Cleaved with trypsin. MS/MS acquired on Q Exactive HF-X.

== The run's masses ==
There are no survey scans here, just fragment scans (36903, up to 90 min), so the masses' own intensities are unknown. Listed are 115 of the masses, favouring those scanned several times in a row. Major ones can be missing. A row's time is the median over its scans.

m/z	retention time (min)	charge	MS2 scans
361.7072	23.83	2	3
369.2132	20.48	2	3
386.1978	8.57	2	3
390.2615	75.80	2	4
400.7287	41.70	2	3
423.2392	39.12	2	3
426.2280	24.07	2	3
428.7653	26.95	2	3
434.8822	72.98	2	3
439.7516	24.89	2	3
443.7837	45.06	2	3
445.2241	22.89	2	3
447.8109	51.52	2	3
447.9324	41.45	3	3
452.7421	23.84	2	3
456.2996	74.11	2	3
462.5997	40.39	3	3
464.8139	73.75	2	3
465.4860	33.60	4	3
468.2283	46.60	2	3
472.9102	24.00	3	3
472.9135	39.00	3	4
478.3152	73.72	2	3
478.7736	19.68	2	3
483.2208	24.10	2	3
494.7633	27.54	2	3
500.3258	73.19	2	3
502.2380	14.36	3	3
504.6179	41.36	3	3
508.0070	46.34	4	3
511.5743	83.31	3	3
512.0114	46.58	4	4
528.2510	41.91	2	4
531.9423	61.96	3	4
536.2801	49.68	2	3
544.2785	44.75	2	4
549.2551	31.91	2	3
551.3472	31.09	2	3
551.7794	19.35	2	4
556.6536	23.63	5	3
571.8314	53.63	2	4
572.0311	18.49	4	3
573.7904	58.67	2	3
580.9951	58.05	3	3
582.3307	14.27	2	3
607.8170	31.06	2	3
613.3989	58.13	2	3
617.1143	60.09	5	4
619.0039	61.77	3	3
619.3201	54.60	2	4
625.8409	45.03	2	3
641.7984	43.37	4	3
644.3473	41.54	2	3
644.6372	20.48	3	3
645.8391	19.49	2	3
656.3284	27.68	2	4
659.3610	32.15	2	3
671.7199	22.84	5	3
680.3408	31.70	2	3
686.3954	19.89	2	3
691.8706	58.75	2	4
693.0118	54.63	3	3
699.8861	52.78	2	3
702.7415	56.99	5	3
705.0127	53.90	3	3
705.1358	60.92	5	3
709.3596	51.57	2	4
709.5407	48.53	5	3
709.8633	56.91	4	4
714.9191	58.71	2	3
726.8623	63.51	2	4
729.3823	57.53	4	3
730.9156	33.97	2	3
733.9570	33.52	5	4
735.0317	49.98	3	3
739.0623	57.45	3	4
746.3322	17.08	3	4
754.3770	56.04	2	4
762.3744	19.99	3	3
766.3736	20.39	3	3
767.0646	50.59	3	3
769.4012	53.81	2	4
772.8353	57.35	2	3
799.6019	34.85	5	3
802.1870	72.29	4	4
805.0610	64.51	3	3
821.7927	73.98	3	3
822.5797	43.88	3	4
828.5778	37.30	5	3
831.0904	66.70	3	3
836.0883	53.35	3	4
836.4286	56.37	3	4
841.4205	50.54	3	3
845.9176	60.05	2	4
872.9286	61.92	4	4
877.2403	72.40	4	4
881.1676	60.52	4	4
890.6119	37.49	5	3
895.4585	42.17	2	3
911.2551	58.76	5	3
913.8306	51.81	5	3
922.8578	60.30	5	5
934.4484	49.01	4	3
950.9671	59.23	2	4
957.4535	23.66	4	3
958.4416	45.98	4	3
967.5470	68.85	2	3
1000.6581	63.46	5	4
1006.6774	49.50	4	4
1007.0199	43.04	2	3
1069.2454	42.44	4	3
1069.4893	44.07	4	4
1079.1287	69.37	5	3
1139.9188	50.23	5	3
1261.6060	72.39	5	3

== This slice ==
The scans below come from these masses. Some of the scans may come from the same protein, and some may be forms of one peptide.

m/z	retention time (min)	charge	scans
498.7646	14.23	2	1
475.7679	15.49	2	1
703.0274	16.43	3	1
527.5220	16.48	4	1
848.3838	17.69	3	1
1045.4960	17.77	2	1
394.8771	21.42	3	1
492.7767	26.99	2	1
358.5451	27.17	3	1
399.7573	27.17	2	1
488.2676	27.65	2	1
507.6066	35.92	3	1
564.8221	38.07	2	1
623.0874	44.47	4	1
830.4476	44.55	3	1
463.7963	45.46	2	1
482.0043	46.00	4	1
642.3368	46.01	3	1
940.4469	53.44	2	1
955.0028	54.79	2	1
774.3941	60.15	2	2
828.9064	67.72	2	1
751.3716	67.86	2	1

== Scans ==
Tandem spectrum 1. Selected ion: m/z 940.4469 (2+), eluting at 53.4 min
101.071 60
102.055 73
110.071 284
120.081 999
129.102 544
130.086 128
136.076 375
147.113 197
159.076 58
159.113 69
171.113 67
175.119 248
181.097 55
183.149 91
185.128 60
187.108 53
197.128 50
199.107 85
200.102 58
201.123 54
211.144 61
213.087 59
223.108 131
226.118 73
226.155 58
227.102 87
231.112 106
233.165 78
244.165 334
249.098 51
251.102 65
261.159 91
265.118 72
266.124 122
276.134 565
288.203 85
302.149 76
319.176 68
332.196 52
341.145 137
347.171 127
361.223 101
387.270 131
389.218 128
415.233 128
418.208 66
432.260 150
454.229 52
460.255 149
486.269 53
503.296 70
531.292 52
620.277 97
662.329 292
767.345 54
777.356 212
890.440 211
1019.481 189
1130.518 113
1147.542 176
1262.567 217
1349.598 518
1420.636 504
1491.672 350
Best candidate: GAFLAASDQELDC(cam)DVLR
Confidence in the match: 0.99
Peak annotations:
101.071	a2
102.055	imm(E)
120.081	imm(F)
159.076	AS internal
175.119	y1
185.128	LA internal
233.165	FL-CO internal
261.159	FL internal
276.134	b3
288.203	y2
332.196	AFL internal
361.223	a4
387.270	y3
389.218	b4
432.260	a5
460.255	b5
503.296	a6
531.292	b6
662.329	y5
777.356	y6
890.440	y7
1019.481	y8
1130.518	y9-NH3
1147.542	y9
1262.567	y10
1349.598	y11
1420.636	y12
1491.672	y13

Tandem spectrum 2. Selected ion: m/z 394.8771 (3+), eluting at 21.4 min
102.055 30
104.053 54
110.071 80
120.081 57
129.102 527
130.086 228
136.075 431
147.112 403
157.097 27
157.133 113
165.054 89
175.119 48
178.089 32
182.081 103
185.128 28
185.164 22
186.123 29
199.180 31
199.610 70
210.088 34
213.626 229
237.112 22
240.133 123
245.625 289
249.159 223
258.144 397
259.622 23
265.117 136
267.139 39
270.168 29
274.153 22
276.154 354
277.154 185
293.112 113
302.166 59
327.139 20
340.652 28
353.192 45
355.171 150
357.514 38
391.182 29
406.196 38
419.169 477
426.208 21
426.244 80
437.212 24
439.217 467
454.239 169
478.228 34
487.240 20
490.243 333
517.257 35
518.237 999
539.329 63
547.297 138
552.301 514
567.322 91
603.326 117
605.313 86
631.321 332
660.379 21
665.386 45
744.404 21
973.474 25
Best candidate: M(ox)RDVILYEK
Confidence in the match: 0.99
Peak annotations:
102.055	imm(E)
104.053	imm(M)
129.102	y1-H2O
130.086	y1-NH3
136.075	imm(Y)
147.112	y1
210.088	b3²⁺
249.159	LY-CO internal
258.144	y2-H2O
259.622	b4²⁺
265.117	YE-CO internal
276.154	y2
277.154	LY internal
293.112	YE internal
355.171	b3-CH4SO
406.196	LYE internal
419.169	b3
439.217	y3
454.239	b7²⁺
490.243	a4
518.237	b4
552.301	y4
567.322	b5-CH4SO
603.326	a5
631.321	b5
665.386	y5
744.404	b6

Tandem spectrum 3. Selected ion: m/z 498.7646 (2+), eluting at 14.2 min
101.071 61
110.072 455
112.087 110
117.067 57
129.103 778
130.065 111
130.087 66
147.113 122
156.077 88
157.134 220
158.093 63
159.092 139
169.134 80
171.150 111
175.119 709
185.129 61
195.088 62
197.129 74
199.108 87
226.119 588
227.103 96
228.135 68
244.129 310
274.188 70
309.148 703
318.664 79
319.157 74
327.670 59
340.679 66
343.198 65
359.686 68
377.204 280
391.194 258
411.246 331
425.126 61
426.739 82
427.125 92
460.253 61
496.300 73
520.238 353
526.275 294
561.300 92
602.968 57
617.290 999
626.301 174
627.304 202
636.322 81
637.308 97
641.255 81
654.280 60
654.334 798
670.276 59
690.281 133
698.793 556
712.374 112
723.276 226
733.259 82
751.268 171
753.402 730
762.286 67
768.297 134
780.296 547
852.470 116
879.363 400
Best candidate: GSVVQDHVR
Confidence in the match: 0.99
Peak annotations:
101.071	imm(Q)
110.072	imm(H)
112.087	imm(R-NH3)
117.067	a2
158.093	y1-NH3
175.119	y1
226.119	b3-H2O
244.129	b3
274.188	y2
318.664	y5-H2O²⁺
319.157	y5-NH3²⁺
327.670	y5²⁺
343.198	b4
377.204	y6²⁺
411.246	y3
426.739	y7²⁺
526.275	y4
636.322	y5-H2O
637.308	y5-NH3
654.334	y5
753.402	y6
852.470	y7

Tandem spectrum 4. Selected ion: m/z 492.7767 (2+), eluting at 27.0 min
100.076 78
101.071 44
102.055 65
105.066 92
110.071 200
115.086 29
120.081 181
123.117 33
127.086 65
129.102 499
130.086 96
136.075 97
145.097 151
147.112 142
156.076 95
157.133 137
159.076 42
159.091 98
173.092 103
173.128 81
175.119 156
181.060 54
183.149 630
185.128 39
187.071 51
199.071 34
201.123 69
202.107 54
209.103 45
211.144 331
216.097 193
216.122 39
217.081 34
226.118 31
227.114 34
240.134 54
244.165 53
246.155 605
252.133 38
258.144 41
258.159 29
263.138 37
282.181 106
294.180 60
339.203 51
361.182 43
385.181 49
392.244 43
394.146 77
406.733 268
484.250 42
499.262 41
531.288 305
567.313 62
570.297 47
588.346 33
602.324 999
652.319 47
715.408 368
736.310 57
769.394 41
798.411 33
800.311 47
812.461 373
Best candidate: ATPLAGIDAR
Confidence in the match: 0.99
Peak annotations:
145.097	a2
157.133	LA-CO internal
159.076	DA-CO internal
173.092	b2
175.119	y1
183.149	PL-CO internal
185.128	LA internal
187.071	DA internal
211.144	PL internal
246.155	y2
252.133	b3-H2O
282.181	PLA internal
339.203	PLAG internal
361.182	y3
406.733	y8²⁺
531.288	y5
567.313	PLAGID internal
602.324	y6
715.408	y7
812.461	y8

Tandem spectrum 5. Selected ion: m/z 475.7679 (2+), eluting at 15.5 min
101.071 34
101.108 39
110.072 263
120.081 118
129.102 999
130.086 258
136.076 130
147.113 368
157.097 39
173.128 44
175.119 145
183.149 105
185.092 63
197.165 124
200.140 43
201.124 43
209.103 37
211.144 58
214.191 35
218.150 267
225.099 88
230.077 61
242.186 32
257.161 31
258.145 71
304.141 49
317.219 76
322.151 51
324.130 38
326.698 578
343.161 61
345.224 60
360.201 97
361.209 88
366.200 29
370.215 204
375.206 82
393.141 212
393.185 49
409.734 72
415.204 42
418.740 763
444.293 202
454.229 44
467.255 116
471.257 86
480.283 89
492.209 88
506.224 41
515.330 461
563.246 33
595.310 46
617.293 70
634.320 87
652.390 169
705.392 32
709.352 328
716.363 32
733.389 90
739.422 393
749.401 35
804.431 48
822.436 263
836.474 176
Best candidate: KINDYVAK
Confidence in the match: 0.99
Peak annotations:
101.108	a1
129.102	y1-H2O
130.086	y1-NH3
136.076	imm(Y)
147.113	y1
200.140	y2-H2O
201.124	y2-NH3
214.191	a2
218.150	y2
242.186	b2
317.219	y3
343.161	IND internal
393.141	NDY internal
454.229	b4-NH3
467.255	prec-NH3²⁺
471.257	b4
480.283	y4
492.209	NDYV internal
506.224	INDY internal
595.310	y5
617.293	b5-NH3
634.320	b5
705.392	a6
709.352	y6
716.363	b6-NH3
733.389	b6
804.431	b7
822.436	y7
Probable co-eluting peptide: IPSHAVVAR, charge 2, m/z 475.28; its peaks: y1 175.119, b2 211.144, y3 345.224, y4 444.293, y5 515.330, y6 652.390, y7 739.422, y8 836.474

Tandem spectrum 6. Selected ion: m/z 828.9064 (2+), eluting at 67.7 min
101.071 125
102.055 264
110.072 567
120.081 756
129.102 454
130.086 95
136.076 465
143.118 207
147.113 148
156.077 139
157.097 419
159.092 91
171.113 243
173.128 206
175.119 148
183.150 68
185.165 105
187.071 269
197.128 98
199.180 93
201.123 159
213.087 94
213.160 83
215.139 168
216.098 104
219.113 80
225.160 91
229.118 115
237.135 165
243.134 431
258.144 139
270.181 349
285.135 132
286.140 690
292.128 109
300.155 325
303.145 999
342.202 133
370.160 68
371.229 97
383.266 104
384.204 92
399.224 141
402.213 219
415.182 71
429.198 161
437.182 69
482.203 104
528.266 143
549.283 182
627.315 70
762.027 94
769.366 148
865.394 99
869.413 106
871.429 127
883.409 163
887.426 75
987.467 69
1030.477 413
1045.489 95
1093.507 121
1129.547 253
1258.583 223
Best candidate: VGELEVFNGYFVHF
Confidence in the match: 0.99
Peak annotations:
102.055	imm(E)
110.072	imm(H)
120.081	imm(F)
129.102	a2
136.076	imm(Y)
157.097	b2
187.071	GE internal
201.123	EV-CO internal
215.139	EL-CO internal
229.118	EV internal
237.135	VH internal
243.134	EL internal
258.144	a3
285.135	y2-H2O
286.140	b3
300.155	GEL internal
303.145	y2
342.202	LEV internal
371.229	a4
384.204	y3-H2O
399.224	b4
402.213	y3
429.198	GELE internal
482.203	FNGY internal
528.266	b5
549.283	y4
769.366	y6
883.409	y7
1030.477	y8
1129.547	y9
1258.583	y10

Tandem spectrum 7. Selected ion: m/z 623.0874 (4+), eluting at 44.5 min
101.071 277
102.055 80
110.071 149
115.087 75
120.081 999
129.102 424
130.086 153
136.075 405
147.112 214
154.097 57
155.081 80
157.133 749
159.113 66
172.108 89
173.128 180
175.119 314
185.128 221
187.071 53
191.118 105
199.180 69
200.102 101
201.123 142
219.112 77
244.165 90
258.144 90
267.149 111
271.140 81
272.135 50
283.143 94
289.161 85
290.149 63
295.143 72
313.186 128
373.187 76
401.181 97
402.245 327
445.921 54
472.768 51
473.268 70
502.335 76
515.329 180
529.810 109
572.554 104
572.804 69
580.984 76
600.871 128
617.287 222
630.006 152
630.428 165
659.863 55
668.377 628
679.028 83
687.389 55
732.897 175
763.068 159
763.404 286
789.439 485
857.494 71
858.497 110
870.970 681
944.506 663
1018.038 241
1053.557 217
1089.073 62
Best candidate: AIQAAFFYLEPRHAEDKLITR
Confidence in the match: 0.99
Peak annotations:
101.071	imm(Q)
102.055	imm(E)
110.071	imm(H)
120.081	imm(F)
136.075	imm(Y)
157.133	a2
172.108	QA-CO internal
175.119	y1
185.128	b2
191.118	AF-CO internal
200.102	QA internal
219.112	AF internal
267.149	FF-CO internal
271.140	QAA internal
290.149	AAF internal
295.143	FF internal
313.186	b3
445.921	y11³⁺
473.268	y8²⁺
502.335	y4
580.984	y14³⁺
630.006	y15³⁺
630.428	y5
659.863	y11-NH3²⁺
668.377	y11²⁺
679.028	y16³⁺
732.897	y12²⁺
789.439	y13²⁺
870.970	y14²⁺
944.506	y15²⁺
1018.038	y16²⁺
1053.557	y17²⁺
1089.073	y18²⁺

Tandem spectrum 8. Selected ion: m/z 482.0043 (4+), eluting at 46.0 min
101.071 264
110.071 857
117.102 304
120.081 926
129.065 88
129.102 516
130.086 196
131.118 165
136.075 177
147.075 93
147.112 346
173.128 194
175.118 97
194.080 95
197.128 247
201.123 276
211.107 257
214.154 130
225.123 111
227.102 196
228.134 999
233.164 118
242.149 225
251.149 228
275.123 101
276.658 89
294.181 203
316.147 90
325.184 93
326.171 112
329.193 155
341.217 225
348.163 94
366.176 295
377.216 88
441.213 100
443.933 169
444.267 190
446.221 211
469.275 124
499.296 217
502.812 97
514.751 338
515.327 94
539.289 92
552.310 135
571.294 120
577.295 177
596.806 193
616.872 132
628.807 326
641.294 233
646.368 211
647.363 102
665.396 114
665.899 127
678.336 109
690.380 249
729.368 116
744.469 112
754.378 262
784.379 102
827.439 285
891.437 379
Best candidate: VQIQTVDIHHLAEM(ox)FK
Confidence in the match: 0.99
Peak annotations:
101.071	imm(Q)
110.071	imm(H)
120.081	imm(F)
129.102	y1-H2O
130.086	y1-NH3
147.112	y1
173.128	TV-CO internal
201.123	TV internal
211.107	b2-NH3
214.154	QI-CO internal
228.134	b2
242.149	QI internal
251.149	IH internal
275.123	HH internal
294.181	y2
316.147	TVD internal
341.217	b3
366.176	DIH internal
377.216	y3-CH4SO
441.213	y3
446.221	y7²⁺
469.275	b4
514.751	y8²⁺
552.310	b5-H2O
571.294	y9²⁺
577.295	y5-CH4SO
596.806	y10-CH4SO²⁺
628.807	y10²⁺
641.294	y5
678.336	y11²⁺
690.380	y6-CH4SO
754.378	y6
784.379	y13-NH3²⁺
827.439	y7-CH4SO
891.437	y7

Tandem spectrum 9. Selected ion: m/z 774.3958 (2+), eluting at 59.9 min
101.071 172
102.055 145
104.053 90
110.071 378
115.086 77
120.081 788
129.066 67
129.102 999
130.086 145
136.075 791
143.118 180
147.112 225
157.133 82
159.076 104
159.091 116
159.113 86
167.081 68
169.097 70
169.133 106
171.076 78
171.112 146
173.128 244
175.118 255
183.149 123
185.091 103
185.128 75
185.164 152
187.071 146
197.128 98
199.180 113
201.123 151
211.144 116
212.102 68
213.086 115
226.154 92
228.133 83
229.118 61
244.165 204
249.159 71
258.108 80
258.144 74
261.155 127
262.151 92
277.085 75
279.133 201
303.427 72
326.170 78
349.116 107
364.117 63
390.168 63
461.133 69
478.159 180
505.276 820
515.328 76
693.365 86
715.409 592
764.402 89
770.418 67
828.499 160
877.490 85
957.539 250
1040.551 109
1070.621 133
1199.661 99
Best candidate: NSM(ox)EIEIPLPFGGK
Confidence in the match: 0.99
Peak annotations:
102.055	imm(E)
104.053	imm(M)
120.081	imm(F)
129.102	y1-H2O
130.086	y1-NH3
147.112	y1
261.155	y3
349.116	b3
364.117	SM(ox)E internal
390.168	M(ox)EI internal
461.133	b4-NH3
478.159	b4
505.276	y5
715.409	y7
828.499	y8
957.539	y9
1070.621	y10
1199.661	y11

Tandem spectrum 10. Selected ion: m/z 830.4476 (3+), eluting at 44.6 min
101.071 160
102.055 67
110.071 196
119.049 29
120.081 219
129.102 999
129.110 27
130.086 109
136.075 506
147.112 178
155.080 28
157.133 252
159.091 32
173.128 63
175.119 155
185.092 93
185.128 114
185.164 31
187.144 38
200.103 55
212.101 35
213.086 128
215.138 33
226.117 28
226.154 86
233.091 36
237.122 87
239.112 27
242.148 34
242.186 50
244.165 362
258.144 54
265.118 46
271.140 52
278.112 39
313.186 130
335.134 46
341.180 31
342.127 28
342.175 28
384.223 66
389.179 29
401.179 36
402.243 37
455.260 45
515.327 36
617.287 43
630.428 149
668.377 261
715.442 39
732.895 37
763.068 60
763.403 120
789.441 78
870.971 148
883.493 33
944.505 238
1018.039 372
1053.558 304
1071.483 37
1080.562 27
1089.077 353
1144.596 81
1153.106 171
Same neutral mass as scan 7, in a different charge state and at about the same time. Recurring here: that scan's y11²⁺, y12²⁺, y13²⁺, y14²⁺, y15²⁺, y16²⁺, y17²⁺ and y18²⁺.
Best candidate: AIQAAFFYLEPRHAEDKLITR
Confidence in the match: 0.99
Peak annotations:
101.071	imm(Q)
102.055	imm(E)
110.071	imm(H)
120.081	imm(F)
136.075	imm(Y)
157.133	a2
175.119	y1
185.128	b2
187.144	IT-CO internal
200.103	QA internal
215.138	IT internal
242.148	IQ internal
242.186	KL internal
271.140	QAA internal
313.186	b3
384.223	b4
455.260	b5
630.428	y5
668.377	y11²⁺
732.895	y12²⁺
789.441	y13²⁺
870.971	y14²⁺
944.505	y15²⁺
1018.039	y16²⁺
1053.558	y17²⁺
1080.562	y18-NH3²⁺
1089.077	y18²⁺
1144.596	y19-NH3²⁺
1153.106	y19²⁺

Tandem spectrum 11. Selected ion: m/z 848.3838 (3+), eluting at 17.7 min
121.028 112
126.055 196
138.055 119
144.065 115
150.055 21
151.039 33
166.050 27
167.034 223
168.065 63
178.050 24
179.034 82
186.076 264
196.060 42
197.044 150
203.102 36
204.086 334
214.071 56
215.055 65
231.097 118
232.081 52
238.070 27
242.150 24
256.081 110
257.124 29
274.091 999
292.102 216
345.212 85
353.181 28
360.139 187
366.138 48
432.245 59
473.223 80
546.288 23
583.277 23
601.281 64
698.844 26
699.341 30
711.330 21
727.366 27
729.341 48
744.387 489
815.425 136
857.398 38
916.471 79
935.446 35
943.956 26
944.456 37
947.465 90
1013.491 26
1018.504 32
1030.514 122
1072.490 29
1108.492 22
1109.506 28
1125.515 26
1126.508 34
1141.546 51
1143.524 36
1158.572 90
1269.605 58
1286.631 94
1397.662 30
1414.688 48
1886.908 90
Best candidate: TEELQQQNTAPTNSPTK with O-linked sugar of composition HexNAc1Hex1NeuAc1 (+656.228 Da) (unlocalised)
Confidence in the match: 0.90
Peak annotations:
138.055	oxonium HexNAc fragment
144.065	oxonium HexNAc fragment
168.065	oxonium HexNAc-2H2O
186.076	oxonium HexNAc-H2O
203.102	a2
204.086	oxonium HexNAc
231.097	b2
242.150	LQ internal
257.124	QQ internal
274.091	oxonium NeuAc-H2O
292.102	oxonium NeuAc
345.212	y3
360.139	b3
366.138	oxonium HexHexNAc
432.245	y4
473.223	b4
546.288	y5
583.277	b5-H2O
601.281	b5
698.844	y13-H2O²⁺
699.341	y13-NH3²⁺
711.330	b6-H2O
727.366	y7-NH3
729.341	b6
744.387	y7
815.425	y8
857.398	b7
916.471	y9
943.956	Y0²⁺
944.456	Y0²⁺ 13C
1013.491	y10-NH3
1030.514	y10
1072.490	b9
1125.515	b10-H2O
1126.508	b10-NH3
1141.546	y11-NH3
1143.524	b10
1158.572	y11
1269.605	y12-NH3
1286.631	y12
1397.662	y13-NH3
1414.688	y13
1886.908	Y0

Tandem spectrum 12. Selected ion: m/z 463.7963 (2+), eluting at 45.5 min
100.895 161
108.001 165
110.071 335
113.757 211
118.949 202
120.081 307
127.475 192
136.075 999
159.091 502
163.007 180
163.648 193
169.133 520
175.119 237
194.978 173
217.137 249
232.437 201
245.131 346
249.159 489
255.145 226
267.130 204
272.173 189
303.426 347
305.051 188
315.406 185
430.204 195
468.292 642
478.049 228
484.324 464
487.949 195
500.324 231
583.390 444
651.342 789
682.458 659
Best candidate: LMVVLVPR
Confidence in the match: 0.99
Peak annotations:
175.119	y1
217.137	a2
245.131	b2
255.145	y2-NH3
272.173	y2
484.324	y4
583.390	y5
682.458	y6

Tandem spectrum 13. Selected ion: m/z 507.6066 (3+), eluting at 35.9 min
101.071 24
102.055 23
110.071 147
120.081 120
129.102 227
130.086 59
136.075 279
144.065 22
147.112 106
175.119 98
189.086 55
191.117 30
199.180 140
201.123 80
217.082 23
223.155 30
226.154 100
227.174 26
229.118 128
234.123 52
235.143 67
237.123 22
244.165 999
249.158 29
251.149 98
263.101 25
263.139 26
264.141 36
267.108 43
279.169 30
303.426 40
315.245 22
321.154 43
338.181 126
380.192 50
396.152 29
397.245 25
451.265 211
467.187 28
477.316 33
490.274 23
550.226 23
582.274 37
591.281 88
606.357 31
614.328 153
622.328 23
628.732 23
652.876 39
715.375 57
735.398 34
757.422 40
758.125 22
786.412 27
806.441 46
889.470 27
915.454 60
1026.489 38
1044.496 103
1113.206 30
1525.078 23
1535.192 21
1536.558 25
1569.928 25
Best candidate: LLLHEEATYIYR
Confidence in the match: 0.99
Peak annotations:
102.055	imm(E)
110.071	imm(H)
136.075	imm(Y)
175.119	y1
199.180	a2
227.174	b2
321.154	y2-NH3
338.181	y2
380.192	LHE internal
396.152	HEE internal
451.265	y3
467.187	HEEA internal
477.316	b4
582.274	y9-H2O²⁺
591.281	y9²⁺
606.357	b5
614.328	y4
715.375	y5
735.398	b6
786.412	y6
806.441	b7
889.470	b8-H2O
915.454	y7
1026.489	y8-H2O
1044.496	y8

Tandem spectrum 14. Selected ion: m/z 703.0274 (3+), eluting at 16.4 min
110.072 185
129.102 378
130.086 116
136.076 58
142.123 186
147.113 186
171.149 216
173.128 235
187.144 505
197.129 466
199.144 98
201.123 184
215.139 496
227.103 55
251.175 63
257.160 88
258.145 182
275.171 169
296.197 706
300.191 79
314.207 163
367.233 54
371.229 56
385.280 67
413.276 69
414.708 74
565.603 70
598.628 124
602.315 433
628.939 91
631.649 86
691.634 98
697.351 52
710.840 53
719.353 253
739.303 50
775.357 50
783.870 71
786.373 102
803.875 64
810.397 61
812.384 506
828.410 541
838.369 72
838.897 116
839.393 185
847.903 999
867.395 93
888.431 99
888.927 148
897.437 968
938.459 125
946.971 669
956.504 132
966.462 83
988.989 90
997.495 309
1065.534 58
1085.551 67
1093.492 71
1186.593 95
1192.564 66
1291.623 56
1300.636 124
Best candidate: ITVVAGEHNTEKPEPTEQK
Confidence in the match: 0.99
Peak annotations:
110.072	imm(H)
129.102	y1-H2O
130.086	y1-NH3
147.113	y1
171.149	VV-CO internal
173.128	TV-CO internal
187.144	a2
197.129	b2-H2O
199.144	VV internal
201.123	TV internal
215.139	b2
227.103	PE internal
257.160	y2-H2O
258.145	y2-NH3
275.171	y2
296.197	b3-H2O
300.191	TVV internal
314.207	b3
371.229	TVVA internal
385.280	a4
413.276	b4
414.708	y7²⁺
598.628	y16³⁺
602.315	y5
631.649	y17³⁺
697.351	prec-NH3³⁺
710.840	y12-NH3²⁺
719.353	y12²⁺
775.357	y13-NH3²⁺
783.870	y13²⁺
803.875	y14-NH3²⁺
810.397	y7-H2O
812.384	y14²⁺
828.410	y7
838.897	y15-H2O²⁺
839.393	y15-NH3²⁺
847.903	y15²⁺
888.431	y16-H2O²⁺
888.927	y16-NH3²⁺
897.437	y16²⁺
938.459	y17-NH3²⁺
946.971	y17²⁺
956.504	y8
988.989	y18-NH3²⁺
997.495	y18²⁺
1085.551	y9
1186.593	y10
1300.636	y11

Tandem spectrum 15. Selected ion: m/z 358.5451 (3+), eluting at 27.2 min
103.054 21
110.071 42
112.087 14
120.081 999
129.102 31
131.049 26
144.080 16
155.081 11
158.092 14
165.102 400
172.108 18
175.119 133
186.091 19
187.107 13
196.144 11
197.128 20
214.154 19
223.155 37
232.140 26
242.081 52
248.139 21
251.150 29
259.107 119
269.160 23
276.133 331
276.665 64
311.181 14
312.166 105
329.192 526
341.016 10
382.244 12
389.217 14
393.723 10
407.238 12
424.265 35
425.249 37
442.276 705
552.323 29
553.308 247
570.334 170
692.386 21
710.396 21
Best candidate: VTRFQLPGR
Confidence in the match: 0.99
Peak annotations:
112.087	imm(R-NH3)
120.081	imm(F)
155.081	PG internal
158.092	y1-NH3
165.102	y3²⁺
175.119	y1
232.140	y2
248.139	FQ-CO internal
276.133	FQ internal
311.181	y3-H2O
312.166	y3-NH3
329.192	y3
389.217	FQL internal
424.265	y4-H2O
425.249	y4-NH3
442.276	y4
553.308	y5-NH3
570.334	y5

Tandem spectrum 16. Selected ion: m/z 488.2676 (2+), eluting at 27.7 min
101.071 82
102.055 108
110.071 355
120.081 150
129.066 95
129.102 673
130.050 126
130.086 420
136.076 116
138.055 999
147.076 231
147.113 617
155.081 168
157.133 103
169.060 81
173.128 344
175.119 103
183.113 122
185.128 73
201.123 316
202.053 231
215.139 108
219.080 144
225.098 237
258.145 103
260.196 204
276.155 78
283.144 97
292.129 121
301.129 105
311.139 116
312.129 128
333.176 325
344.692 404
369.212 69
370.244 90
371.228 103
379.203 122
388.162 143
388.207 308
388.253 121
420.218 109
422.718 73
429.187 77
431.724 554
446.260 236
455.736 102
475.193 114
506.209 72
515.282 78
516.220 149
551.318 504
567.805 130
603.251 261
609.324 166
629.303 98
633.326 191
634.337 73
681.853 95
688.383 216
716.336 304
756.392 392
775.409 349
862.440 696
Best candidate: ISSHYQLK
Confidence in the match: 0.99
Peak annotations:
101.071	imm(Q)
110.071	imm(H)
129.102	y1-H2O
130.086	y1-NH3
136.076	imm(Y)
147.113	y1
173.128	a2
183.113	b2-H2O
201.123	b2
225.098	SH internal
260.196	y2
292.129	YQ internal
301.129	HY internal
312.129	SSH internal
344.692	y5²⁺
370.244	y3-H2O
371.228	y3-NH3
379.203	y6-H2O²⁺
388.162	SHY internal
388.207	y6²⁺
388.253	y3
422.718	y7-H2O²⁺
429.187	HYQ internal
431.724	y7²⁺
475.193	SSHY internal
516.220	SHYQ internal
551.318	y4
688.383	y5
716.336	b6
775.409	y6
862.440	y7

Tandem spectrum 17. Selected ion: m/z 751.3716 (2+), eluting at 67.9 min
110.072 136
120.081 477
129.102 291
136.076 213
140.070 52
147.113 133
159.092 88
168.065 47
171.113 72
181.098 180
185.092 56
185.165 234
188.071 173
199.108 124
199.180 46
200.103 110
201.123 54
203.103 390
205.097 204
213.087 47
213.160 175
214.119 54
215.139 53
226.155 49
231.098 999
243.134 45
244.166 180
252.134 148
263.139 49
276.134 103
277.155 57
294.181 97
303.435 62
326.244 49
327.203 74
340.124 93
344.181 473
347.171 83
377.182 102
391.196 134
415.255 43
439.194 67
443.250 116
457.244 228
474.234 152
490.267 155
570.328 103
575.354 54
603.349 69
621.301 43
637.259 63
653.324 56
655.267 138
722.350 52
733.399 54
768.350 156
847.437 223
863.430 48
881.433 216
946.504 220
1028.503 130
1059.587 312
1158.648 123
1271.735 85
Best candidate: DSHVDTILFPTAW
Confidence in the match: 0.99
Peak annotations:
110.072	imm(H)
120.081	imm(F)
159.092	imm(W)
205.097	y1
276.134	y2
340.124	b3
377.182	y3
439.194	b4
443.250	DTIL internal
474.234	y4
621.301	y5
637.259	b6-H2O
655.267	b6
768.350	b7
863.430	b8-H2O
881.433	b8
1028.503	b9

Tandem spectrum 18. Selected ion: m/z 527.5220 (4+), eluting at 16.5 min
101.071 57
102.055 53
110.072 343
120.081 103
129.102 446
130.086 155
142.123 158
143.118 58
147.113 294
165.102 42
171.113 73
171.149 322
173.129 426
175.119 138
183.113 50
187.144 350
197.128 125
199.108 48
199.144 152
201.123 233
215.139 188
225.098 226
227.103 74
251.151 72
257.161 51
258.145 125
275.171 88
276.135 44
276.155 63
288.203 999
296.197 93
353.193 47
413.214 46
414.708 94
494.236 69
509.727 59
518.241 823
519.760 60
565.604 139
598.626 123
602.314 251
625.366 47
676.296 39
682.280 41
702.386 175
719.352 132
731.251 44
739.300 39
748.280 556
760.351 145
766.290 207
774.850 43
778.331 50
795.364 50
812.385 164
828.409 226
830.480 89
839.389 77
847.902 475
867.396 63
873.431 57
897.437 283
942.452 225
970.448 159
The same neutral mass as scan 14, in a different charge state and at about the same time. Recurring here: that scan's y5, y7, y7²⁺, y12²⁺, y14²⁺, y15²⁺, y16²⁺ and y16³⁺.
Best candidate: ITVVAGEHNTEKPEPTEQK
Confidence in the match: 0.99
Peak annotations:
101.071	imm(Q)
102.055	imm(E)
110.072	imm(H)
129.102	y1-H2O
130.086	y1-NH3
147.113	y1
187.144	a2
197.128	b2-H2O
215.139	b2
257.161	y2-H2O
258.145	y2-NH3
275.171	y2
296.197	b3-H2O
414.708	y7²⁺
565.604	y15³⁺
598.626	y16³⁺
602.314	y5
719.352	y12²⁺
812.385	y14²⁺
828.409	y7
839.389	y15-NH3²⁺
847.902	y15²⁺
897.437	y16²⁺

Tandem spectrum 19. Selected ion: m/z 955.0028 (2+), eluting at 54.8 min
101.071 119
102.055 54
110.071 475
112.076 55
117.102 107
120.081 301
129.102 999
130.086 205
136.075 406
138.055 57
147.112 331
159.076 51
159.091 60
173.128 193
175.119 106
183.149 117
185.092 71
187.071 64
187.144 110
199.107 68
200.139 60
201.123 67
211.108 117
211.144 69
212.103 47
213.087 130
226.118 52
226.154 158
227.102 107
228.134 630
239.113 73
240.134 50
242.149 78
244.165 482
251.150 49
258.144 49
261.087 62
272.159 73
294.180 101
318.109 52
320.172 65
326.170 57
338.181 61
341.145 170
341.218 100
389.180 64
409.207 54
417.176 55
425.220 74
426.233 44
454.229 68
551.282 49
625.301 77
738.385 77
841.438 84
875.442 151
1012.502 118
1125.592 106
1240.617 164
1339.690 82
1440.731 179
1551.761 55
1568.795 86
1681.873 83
Against scan 8, this peptide measures about 16.00 Da lighter. Recurring here: scan 8's b2, b3, y1 and y2. Shifted by that mass: scan 8's y3 to 425.220, y5 to 625.301, y6 to 738.385, y7 to 875.442.
Best candidate: VQIQTVDIHHLAEMFK
Confidence in the match: 0.99
Peak annotations:
101.071	imm(Q)
102.055	imm(E)
110.071	imm(H)
120.081	imm(F)
129.102	y1-H2O
130.086	y1-NH3
147.112	y1
173.128	TV-CO internal
200.139	a2
201.123	TV internal
211.108	b2-NH3
228.134	b2
242.149	QI internal
251.150	IH internal
294.180	y2
341.218	b3
425.220	y3
625.301	y5
738.385	y6
841.438	y14²⁺
875.442	y7
1012.502	y8
1125.592	y9
1240.617	y10
1339.690	y11
1440.731	y12
1551.761	y13-NH3
1568.795	y13
1681.873	y14

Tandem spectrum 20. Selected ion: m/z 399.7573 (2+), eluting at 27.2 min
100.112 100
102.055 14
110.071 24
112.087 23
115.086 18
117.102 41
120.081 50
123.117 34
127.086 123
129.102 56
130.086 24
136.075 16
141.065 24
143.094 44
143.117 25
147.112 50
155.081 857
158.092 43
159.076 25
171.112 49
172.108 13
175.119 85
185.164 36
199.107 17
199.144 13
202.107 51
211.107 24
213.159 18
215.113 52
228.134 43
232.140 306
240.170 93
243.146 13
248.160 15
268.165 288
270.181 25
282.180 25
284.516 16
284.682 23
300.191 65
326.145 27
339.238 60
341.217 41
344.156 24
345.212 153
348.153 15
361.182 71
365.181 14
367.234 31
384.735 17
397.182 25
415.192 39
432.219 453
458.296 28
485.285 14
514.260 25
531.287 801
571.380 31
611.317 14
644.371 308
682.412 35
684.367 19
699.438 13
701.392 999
Best candidate: VQLLPTK
Confidence in the match: 0.90
Peak annotations:
129.102	y1-H2O
130.086	y1-NH3
147.112	y1
211.107	b2-NH3
228.134	b2
248.160	y2
341.217	b3
345.212	y3
458.296	y4
571.380	y5
682.412	y6-NH3
699.438	y6

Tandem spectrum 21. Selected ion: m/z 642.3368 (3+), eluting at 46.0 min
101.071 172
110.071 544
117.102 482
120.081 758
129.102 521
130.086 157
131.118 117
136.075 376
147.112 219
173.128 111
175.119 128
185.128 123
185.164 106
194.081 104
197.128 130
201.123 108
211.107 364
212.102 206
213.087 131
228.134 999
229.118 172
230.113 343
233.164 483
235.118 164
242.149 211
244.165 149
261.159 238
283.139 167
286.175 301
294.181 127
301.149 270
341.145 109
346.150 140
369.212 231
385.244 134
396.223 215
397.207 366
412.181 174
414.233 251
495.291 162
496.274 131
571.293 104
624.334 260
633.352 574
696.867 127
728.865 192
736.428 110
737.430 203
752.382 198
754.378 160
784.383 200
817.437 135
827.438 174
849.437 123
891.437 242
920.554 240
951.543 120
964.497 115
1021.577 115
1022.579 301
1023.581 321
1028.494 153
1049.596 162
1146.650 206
The same neutral mass as scan 8, at another charge and at about the same time. The peaks in common include that scan's b2, y1, y2, y6, y7 and y9²⁺.
Best candidate: VQIQTVDIHHLAEM(ox)FK
Confidence in the match: 0.99
Peak annotations:
101.071	imm(Q)
110.071	imm(H)
120.081	imm(F)
129.102	y1-H2O
130.086	y1-NH3
147.112	y1
211.107	b2-NH3
228.134	b2
294.181	y2
571.293	y9²⁺
696.867	y12-CH4SO²⁺
728.865	y12²⁺
754.378	y6
784.383	y13-NH3²⁺
817.437	y14-CH4SO²⁺
827.438	y7-CH4SO
849.437	y14²⁺
891.437	y7
964.497	y8-CH4SO
1028.494	y8

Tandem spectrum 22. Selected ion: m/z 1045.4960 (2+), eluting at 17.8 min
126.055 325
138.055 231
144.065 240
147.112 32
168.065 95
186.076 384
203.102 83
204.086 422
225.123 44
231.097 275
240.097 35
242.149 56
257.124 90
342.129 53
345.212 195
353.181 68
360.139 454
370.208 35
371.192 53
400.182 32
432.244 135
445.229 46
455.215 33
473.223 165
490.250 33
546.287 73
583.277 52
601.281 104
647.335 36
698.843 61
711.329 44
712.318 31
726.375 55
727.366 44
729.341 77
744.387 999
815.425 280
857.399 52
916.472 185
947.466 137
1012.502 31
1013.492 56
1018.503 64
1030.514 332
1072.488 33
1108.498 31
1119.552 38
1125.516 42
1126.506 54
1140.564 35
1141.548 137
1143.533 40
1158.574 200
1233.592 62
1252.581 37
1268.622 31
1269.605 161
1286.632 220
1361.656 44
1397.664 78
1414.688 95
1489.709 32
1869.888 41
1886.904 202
Best candidate: TEELQQQNTAPTNSPTK with O-linked sugar of composition HexNAc1 (+203.079 Da); the site is not settled
Confidence in the match: 0.90
Peak annotations:
138.055	oxonium HexNAc fragment
144.065	oxonium HexNAc fragment
147.112	y1
168.065	oxonium HexNAc-2H2O
186.076	oxonium HexNAc-H2O
203.102	a2
204.086	oxonium HexNAc
231.097	b2
242.149	LQ internal
257.124	QQ internal
342.129	b3-H2O
345.212	y3
353.181	ELQ-H2O internal
360.139	b3
370.208	LQQ internal
371.192	ELQ internal
400.182	PTNS internal
432.244	y4
445.229	a4
455.215	b4-H2O
473.223	b4
546.287	y5
583.277	b5-H2O
601.281	b5
647.335	y6
698.843	y13-H2O²⁺
711.329	b6-H2O
712.318	b6-NH3
726.375	y7-H2O
727.366	y7-NH3
729.341	b6
744.387	y7
815.425	y8
857.399	b7
916.472	y9
1012.502	y10-H2O
1013.492	y10-NH3
1030.514	y10
1072.488	b9
1125.516	b10-H2O
1126.506	b10-NH3
1140.564	y11-H2O
1141.548	y11-NH3
1143.533	b10
1158.574	y11
1268.622	y12-H2O
1269.605	y12-NH3
1286.632	y12
1397.664	y13-NH3
1414.688	y13
1886.904	Y0

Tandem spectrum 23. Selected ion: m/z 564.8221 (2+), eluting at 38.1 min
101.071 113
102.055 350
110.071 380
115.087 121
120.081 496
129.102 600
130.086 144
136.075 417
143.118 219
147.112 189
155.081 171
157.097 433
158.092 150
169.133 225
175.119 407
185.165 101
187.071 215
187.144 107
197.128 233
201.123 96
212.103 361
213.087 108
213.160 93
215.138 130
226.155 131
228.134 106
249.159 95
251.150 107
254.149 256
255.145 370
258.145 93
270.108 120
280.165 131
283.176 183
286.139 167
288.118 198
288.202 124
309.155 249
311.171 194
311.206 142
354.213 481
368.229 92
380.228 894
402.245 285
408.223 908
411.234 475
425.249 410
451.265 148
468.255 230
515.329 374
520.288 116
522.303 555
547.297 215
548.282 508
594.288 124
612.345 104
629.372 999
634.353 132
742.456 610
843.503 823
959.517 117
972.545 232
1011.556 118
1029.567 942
Best candidate: VGETLNLNLR
Confidence in the match: 0.99
Peak annotations:
102.055	imm(E)
129.102	a2
157.097	b2
158.092	y1-NH3
175.119	y1
258.145	a3
270.108	GET-H2O internal
286.139	b3
288.118	GET internal
288.202	y2
402.245	y3
515.329	y4
612.345	y5-NH3
629.372	y5
742.456	y6
843.503	y7
972.545	y8
1011.556	y9-H2O
1029.567	y9

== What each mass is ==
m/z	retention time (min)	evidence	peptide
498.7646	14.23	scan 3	GSVVQDHVR
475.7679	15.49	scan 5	KINDYVAK
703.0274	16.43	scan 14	ITVVAGEHNTEKPEPTEQK
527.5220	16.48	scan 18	ITVVAGEHNTEKPEPTEQK
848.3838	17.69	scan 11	TEELQQQNTAPTNSPTK, carrying O-linked sugar of composition HexNAc1Hex1NeuAc1 (+656.228 Da) at an undetermined site
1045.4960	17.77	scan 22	TEELQQQNTAPTNSPTK plus O-linked sugar of composition HexNAc1 (+203.079 Da), site not determined
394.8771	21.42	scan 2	M(ox)RDVILYEK
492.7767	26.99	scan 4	ATPLAGIDAR
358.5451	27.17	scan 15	VTRFQLPGR
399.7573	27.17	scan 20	VQLLPTK
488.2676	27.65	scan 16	ISSHYQLK
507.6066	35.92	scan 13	LLLHEEATYIYR
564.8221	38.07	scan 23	VGETLNLNLR
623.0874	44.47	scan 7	AIQAAFFYLEPRHAEDKLITR
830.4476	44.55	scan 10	AIQAAFFYLEPRHAEDKLITR
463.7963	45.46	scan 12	LMVVLVPR
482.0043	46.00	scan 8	VQIQTVDIHHLAEM(ox)FK
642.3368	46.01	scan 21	VQIQTVDIHHLAEM(ox)FK
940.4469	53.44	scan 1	GAFLAASDQELDC(cam)DVLR
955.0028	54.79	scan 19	VQIQTVDIHHLAEMFK
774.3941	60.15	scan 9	NSM(ox)EIEIPLPFGGK
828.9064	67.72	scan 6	VGELEVFNGYFVHF
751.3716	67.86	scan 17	DSHVDTILFPTAW